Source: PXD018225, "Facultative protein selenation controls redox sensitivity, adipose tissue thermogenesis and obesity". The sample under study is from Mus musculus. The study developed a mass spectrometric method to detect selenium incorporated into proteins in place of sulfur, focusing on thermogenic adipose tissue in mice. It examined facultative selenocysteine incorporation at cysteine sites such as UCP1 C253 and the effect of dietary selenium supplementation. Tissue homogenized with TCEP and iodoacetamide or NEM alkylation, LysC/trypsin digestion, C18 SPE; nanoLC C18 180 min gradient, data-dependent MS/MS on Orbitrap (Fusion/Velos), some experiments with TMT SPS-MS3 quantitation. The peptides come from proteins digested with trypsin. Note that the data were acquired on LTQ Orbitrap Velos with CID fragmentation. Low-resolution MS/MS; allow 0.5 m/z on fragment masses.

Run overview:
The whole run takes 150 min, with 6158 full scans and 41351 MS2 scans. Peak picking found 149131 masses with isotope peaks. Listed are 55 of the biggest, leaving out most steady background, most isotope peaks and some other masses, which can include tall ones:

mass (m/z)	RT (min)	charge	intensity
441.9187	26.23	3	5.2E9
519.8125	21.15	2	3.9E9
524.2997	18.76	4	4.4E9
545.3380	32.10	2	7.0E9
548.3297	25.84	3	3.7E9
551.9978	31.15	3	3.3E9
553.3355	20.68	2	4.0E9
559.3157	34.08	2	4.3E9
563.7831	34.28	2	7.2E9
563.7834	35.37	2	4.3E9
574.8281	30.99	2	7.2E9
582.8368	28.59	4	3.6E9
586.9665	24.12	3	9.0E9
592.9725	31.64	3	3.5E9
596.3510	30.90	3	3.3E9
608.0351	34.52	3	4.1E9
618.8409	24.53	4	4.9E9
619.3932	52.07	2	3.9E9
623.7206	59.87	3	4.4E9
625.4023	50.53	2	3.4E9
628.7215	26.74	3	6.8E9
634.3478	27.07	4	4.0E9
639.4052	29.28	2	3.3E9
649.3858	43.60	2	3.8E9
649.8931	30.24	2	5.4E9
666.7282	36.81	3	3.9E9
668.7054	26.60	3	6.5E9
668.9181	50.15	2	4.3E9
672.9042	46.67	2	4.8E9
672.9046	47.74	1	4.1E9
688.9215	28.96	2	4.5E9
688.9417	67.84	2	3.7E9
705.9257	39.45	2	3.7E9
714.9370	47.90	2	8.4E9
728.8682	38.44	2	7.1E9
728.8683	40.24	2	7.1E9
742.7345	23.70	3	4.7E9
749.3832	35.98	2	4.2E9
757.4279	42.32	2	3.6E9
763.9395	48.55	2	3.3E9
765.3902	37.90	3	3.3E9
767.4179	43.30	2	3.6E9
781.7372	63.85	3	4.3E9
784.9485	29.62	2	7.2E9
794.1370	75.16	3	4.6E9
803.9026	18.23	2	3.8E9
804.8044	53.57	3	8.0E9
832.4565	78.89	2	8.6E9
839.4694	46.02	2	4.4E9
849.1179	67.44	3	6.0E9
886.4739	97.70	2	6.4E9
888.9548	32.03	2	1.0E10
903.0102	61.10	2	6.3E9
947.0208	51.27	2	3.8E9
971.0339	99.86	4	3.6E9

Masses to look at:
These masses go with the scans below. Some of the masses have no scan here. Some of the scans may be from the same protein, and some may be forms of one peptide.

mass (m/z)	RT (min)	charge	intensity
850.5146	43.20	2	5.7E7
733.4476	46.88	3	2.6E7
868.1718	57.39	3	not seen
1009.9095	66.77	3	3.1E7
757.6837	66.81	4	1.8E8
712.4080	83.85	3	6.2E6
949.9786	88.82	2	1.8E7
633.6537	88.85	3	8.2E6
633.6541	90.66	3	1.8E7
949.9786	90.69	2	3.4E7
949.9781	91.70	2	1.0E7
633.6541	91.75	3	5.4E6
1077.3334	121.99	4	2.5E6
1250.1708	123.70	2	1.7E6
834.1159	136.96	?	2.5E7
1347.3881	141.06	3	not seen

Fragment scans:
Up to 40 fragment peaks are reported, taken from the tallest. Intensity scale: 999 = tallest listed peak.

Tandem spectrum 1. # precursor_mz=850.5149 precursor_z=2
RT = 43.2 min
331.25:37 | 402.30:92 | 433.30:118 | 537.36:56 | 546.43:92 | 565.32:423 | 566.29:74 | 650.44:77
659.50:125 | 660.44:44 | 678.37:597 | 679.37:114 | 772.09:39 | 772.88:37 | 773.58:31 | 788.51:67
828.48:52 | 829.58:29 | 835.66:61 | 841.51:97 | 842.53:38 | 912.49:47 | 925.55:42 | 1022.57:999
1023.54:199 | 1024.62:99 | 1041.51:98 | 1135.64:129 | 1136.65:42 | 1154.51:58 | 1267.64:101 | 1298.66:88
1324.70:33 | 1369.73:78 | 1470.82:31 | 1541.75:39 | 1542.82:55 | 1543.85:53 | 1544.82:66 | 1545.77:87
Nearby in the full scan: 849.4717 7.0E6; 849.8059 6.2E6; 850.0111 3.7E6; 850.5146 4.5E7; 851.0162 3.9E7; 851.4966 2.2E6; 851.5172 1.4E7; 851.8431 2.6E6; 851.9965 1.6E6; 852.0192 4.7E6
Candidate peptides:
#1 (tmt)-TAYLPHELLGK(tmt) 0.99
Matched peaks: b1 331.25, b2 402.30, y2 433.30, a3 537.36, y3 546.43, b3 565.32, b3 isotope 566.29, a4 650.44, y4 659.50, b4 678.37, b4 isotope 679.37, y5 788.51, precursor-H2O²⁺ 841.51, b6 912.49, y6 925.55, y7 1022.57, b7 1041.51, y8 1135.64, b8 1154.51, b9 1267.64, y9 1298.66, b10 1324.70, y10 1369.73

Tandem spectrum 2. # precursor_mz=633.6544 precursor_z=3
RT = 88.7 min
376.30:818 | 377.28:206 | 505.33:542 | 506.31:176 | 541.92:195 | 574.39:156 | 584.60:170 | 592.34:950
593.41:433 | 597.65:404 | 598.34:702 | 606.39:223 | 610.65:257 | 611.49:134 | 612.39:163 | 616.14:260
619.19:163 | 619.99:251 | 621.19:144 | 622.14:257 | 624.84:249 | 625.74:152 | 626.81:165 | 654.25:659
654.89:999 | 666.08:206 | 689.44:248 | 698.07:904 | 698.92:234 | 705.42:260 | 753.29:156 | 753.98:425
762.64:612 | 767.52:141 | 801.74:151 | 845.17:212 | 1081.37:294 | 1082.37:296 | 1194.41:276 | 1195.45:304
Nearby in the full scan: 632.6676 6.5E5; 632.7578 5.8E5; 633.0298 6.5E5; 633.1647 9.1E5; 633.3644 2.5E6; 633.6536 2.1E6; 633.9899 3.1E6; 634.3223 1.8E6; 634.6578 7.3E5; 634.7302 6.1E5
Candidate peptides:
#1 C(nem)EFQDAYVLLSEK(tmt) 0.90
Matched peaks: y1 376.30, y1 isotope 377.28, y2 505.33, y2 isotope 506.31, y3-H2O 574.39, y3 592.34, y3 isotope 593.41, b9²⁺ 597.65, b4-NH3 616.14, y9-H2O²⁺ 624.84, b10²⁺ 654.25, y10²⁺ or b11²⁺ 698.07, y4 705.42, b12-H2O²⁺ 753.29, b12²⁺ 762.64, b8 1081.37, b9 1194.41

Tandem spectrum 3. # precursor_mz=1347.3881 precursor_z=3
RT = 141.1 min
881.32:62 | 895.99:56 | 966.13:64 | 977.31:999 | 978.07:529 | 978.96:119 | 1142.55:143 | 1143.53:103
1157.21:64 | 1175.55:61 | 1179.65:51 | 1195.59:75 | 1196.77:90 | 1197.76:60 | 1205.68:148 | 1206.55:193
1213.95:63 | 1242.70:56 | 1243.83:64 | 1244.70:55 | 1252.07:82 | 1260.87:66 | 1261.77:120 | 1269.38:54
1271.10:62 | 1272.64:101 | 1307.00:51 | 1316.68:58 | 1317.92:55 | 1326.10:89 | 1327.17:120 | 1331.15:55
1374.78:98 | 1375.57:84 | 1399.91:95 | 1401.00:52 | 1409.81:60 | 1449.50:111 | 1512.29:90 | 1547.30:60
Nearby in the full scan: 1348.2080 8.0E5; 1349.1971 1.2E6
Candidate peptides: unassigned

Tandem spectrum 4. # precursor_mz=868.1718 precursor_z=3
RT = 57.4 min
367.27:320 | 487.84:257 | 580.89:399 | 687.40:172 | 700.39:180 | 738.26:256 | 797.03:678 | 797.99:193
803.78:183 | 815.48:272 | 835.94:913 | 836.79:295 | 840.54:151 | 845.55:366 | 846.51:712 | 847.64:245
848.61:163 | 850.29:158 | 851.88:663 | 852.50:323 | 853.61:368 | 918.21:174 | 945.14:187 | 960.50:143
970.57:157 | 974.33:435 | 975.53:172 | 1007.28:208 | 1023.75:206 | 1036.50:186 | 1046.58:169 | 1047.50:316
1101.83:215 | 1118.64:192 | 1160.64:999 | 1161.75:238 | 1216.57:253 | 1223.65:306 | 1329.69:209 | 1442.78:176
Candidate peptides:
#1 (tmt)-ESQISAEIELLPTNDK(tmt)K(tmt) 0.99
Matched peaks: y2²⁺ 367.27, b7²⁺ 487.84, y6²⁺ or y11-H2O³⁺ 580.89, b4 687.40, y10²⁺ 815.48, b6 845.55, b7 974.33, b7 isotope 975.53, y5-NH3 1046.58, y6 1160.64, y6 isotope 1161.75, b9 1216.57, b10 1329.69, b11 1442.78

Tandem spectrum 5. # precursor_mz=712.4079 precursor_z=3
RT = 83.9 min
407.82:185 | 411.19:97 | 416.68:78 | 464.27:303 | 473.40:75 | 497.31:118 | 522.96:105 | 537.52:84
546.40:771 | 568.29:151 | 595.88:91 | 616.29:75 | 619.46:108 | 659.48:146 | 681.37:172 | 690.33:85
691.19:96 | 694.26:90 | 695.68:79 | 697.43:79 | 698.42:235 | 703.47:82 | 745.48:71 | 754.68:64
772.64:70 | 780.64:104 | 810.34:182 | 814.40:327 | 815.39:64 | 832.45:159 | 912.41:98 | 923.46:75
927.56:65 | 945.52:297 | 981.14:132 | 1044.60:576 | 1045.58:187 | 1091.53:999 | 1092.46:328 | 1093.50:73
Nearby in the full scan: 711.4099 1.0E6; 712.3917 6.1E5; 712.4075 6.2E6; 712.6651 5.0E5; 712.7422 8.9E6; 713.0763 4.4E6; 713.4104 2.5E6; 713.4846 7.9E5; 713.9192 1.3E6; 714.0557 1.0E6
Candidate peptides:
#1 (tmt)-ISSVQ(deam)SIVPALEIANAHR 0.98
Matched peaks: b6²⁺ 416.68, y13³⁺ 464.27, b7²⁺ 473.40, y4 497.31, b8²⁺ 522.96, y10-H2O²⁺ 537.52, y10²⁺ 546.40, y5 568.29, y11²⁺ 595.88, b4 616.29, y6 681.37, b5 745.48, y7 810.34, b6-H2O 814.40, b6 832.45, b16²⁺ 912.41, y8 923.46, b7-H2O 927.56, b7 945.52, b17²⁺ 981.14, b8 1044.60, b8 isotope 1045.58, y10 1091.53, y10 isotope 1092.46

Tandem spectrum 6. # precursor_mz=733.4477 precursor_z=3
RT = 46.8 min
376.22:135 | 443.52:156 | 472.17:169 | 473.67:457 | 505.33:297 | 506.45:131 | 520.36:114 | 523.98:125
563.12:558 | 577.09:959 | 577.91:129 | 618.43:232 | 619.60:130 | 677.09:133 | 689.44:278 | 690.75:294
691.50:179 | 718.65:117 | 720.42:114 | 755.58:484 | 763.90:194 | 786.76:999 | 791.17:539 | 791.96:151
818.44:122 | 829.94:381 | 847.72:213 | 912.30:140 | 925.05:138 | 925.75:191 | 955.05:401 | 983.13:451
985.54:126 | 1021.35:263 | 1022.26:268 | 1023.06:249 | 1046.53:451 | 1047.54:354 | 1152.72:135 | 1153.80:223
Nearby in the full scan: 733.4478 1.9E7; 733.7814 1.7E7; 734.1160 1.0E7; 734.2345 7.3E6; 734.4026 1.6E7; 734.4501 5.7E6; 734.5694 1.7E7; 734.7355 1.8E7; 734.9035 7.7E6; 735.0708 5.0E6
Candidate peptides:
#1 (tmt)-LK(tmt)GQGPLPMEAIEK(tmt) 0.99
Matched peaks: y1 376.22, b4²⁺ 443.52, b5²⁺ 472.17, y2 505.33, y2 isotope 506.45, b6²⁺ 520.36, y7²⁺ 523.98, b7²⁺ 577.09, y3 618.43, y4 689.44, b9²⁺ 690.75, b10²⁺ 755.58, b11²⁺ 791.17, y5 818.44, b12²⁺ 847.72, b13²⁺ 912.30, y7 1046.53, y7 isotope 1047.54, b7 1152.72

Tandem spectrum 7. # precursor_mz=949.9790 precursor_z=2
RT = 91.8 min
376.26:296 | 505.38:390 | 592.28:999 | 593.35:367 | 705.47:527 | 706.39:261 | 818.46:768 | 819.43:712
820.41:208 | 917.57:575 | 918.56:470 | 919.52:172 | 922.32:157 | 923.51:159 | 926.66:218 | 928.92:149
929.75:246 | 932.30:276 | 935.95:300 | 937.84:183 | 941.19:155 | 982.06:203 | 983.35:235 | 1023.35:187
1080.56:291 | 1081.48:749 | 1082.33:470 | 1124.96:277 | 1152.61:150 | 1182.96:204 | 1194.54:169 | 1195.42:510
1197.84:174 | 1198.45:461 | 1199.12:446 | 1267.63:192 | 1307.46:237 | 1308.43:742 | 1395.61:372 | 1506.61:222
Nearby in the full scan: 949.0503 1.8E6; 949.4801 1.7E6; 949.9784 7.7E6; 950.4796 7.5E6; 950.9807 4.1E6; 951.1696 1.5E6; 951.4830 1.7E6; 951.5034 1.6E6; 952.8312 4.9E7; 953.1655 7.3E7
Same neutral mass as scan 2, at another charge, but 3 min later. Recurring here: scan 2's b8, b9, y1, y2, y3 and y4.
Candidate peptides:
#1 C(nem)EFQDAYVLLSEK(tmt) 0.99
Matched peaks: y1 376.26, y2 505.38, y3 592.28, y3 isotope 593.35, y4 705.47, y4 isotope 706.39, y5 818.46, y6 917.57, precursor-H2O²⁺ 941.19, y7 1080.56, b8 1081.48, b8 isotope 1082.33, b9 1194.54, b10 1307.46, b12-NH3 1506.61

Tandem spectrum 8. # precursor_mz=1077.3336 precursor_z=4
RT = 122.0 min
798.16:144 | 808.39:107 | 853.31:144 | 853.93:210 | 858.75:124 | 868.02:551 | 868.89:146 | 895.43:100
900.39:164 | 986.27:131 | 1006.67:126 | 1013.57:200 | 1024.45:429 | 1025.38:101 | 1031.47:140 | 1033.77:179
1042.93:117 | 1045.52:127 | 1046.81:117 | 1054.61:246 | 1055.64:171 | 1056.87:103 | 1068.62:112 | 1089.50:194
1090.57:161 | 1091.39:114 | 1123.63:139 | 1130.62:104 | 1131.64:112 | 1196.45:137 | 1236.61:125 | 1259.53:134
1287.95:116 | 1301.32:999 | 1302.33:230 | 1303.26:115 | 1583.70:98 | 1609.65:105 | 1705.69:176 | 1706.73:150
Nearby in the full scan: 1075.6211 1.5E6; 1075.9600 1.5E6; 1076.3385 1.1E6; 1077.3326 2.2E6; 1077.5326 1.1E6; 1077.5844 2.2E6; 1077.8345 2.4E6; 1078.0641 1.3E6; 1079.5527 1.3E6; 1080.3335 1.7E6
Candidate peptides:
#1 (tmt)-SAPK(tmt)EPPGLPRPLGPLPC(nem)PIPQEDFPALGGPC(nem)PPR 0.90
Matched peaks: y7 808.39, b20³⁺ 868.02, b21³⁺ or b13²⁺ 900.39, b24³⁺ 1024.45, b16²⁺ 1033.77, b6 1068.62, y10 1089.50, y10 isotope 1090.57, b18²⁺ 1196.45, y11 1236.61, b20²⁺ 1301.32, b25²⁺ 1609.65, y15 1705.69, y15 isotope 1706.73

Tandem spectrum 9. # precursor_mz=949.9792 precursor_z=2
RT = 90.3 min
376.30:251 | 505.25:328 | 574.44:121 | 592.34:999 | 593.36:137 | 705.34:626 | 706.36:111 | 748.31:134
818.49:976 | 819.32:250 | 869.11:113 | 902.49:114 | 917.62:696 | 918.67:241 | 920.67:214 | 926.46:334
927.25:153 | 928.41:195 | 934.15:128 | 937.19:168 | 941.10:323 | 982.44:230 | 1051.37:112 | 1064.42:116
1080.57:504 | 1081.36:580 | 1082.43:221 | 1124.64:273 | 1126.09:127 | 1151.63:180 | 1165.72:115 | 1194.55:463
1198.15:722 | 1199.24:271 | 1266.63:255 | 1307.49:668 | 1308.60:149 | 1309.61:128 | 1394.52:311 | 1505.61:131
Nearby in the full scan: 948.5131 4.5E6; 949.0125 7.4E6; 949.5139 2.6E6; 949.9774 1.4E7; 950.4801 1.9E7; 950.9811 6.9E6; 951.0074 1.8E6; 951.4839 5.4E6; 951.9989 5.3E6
Same precursor as scan 7, but 2 min earlier. Recurring here: scan 7's b9, b10, y1, y3, y4, y5, y6 and y7.
Candidate peptides:
#1 C(nem)EFQDAYVLLSEK(tmt) 0.99
Matched peaks: y1 376.30, y2 or b3 505.25, y3 592.34, y3 isotope 593.36, y4 705.34, y4 isotope 706.36, b5 748.31, y5 818.49, y6 917.62, y6 isotope 918.67, precursor-H2O²⁺ 941.10, b7 982.44, b8-NH3 1064.42, y7 1080.57, b8 1081.36, b8 isotope 1082.43, y8 1151.63, b9 1194.55, y9 1266.63, b10 1307.49, b10 isotope 1308.60, y10 or b11 1394.52, b12-H2O 1505.61

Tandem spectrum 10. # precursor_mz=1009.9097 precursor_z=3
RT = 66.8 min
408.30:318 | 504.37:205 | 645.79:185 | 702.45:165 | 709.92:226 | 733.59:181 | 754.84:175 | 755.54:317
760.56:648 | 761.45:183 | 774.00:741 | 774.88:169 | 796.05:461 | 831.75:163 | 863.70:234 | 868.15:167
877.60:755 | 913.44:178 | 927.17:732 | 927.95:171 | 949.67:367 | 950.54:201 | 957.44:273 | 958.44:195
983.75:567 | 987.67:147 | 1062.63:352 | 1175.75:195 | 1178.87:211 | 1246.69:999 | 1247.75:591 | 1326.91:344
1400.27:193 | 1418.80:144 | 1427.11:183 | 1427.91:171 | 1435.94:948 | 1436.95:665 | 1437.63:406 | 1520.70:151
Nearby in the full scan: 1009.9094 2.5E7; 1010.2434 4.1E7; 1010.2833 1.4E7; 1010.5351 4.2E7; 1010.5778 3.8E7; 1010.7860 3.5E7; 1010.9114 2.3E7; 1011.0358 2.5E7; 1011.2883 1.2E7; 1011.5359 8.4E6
Candidate peptides:
#1 (tmt)-GQK(tmt)C(nem)EFQDAYVLLSEK(tmt)K(tmt) 0.99
Matched peaks: y2 733.59, y9²⁺ 754.84, b8²⁺ 760.56, b9²⁺ 796.05, b10²⁺ 877.60, b11²⁺ 927.17, y4 949.67, y4 isotope 950.54, b12²⁺ 983.75, y5 1062.63, y6 1175.75, b16²⁺ 1326.91, y8 1437.63

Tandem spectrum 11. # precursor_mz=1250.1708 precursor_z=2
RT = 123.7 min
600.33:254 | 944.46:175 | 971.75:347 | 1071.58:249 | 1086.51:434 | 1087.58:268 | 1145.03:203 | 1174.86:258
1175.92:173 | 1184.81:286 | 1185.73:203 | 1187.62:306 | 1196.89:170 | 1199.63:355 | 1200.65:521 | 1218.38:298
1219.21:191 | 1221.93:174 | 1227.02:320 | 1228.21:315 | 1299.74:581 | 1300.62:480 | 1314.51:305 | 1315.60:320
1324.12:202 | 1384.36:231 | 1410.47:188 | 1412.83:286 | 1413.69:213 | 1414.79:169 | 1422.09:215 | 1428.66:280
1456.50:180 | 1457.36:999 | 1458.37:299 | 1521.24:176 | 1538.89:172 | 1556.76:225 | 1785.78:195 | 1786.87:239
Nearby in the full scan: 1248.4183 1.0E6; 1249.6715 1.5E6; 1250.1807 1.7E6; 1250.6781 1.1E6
Candidate peptides:
#1 (tmt)-IQEITEQLDITTSEYEK(tmt) via the M+1 peak 0.50
#2 anything else 0.50
Matched peaks: b3 600.33, b7 1071.58, y7 1086.51, y7 isotope 1087.58, b8 1184.81, b8 isotope 1185.73, y8 1199.63, b9 1299.74, b9 isotope 1300.62, y9 1314.51, b10 1412.83, b10 isotope 1413.69, y13 1785.78, y13 isotope 1786.87

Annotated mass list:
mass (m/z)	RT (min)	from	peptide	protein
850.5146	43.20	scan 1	(tmt)-TAYLPHELLGK(tmt)	Dap3
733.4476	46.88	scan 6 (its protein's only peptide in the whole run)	(tmt)-LK(tmt)GQGPLPMEAIEK(tmt)	Cc2d1a (rests on one peptide)
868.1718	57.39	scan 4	(tmt)-ESQISAEIELLPTNDK(tmt)K(tmt)	Ap2m1
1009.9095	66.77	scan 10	(tmt)-GQK(tmt)C(nem)EFQDAYVLLSEK(tmt)K(tmt)	Hspd1
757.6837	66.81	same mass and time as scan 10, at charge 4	(tmt)-GQK(tmt)C(nem)EFQDAYVLLSEK(tmt)K(tmt)	Hspd1
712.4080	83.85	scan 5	(tmt)-ISSVQ(deam)SIVPALEIANAHR	Hspd1
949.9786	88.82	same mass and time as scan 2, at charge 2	C(nem)EFQDAYVLLSEK(tmt)	Hspd1
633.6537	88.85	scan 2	C(nem)EFQDAYVLLSEK(tmt)	Hspd1
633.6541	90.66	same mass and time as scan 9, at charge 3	C(nem)EFQDAYVLLSEK(tmt)	Hspd1
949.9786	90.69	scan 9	C(nem)EFQDAYVLLSEK(tmt)	Hspd1
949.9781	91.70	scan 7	C(nem)EFQDAYVLLSEK(tmt)	Hspd1
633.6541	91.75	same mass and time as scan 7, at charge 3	C(nem)EFQDAYVLLSEK(tmt)	Hspd1
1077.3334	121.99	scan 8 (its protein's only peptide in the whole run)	(tmt)-SAPK(tmt)EPPGLPRPLGPLPC(nem)PIPQEDFPALGGPC(nem)PPR	Znf598 (rests on one peptide)
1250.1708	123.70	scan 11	(tmt)-IQEITEQLDITTSEYEK(tmt) via the M+1 peak (only a guess)	Hspd1, if the peptide is right
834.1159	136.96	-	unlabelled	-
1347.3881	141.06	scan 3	unlabelled	-

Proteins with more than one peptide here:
- Scans 2, 5, 7, 9 and 10: 3 peptides of 60 kDa heat shock protein, mitochondrial (Hspd1, P63038). These scans cover residues 234-268 of its 573 residues. Scan 11 may belong here too.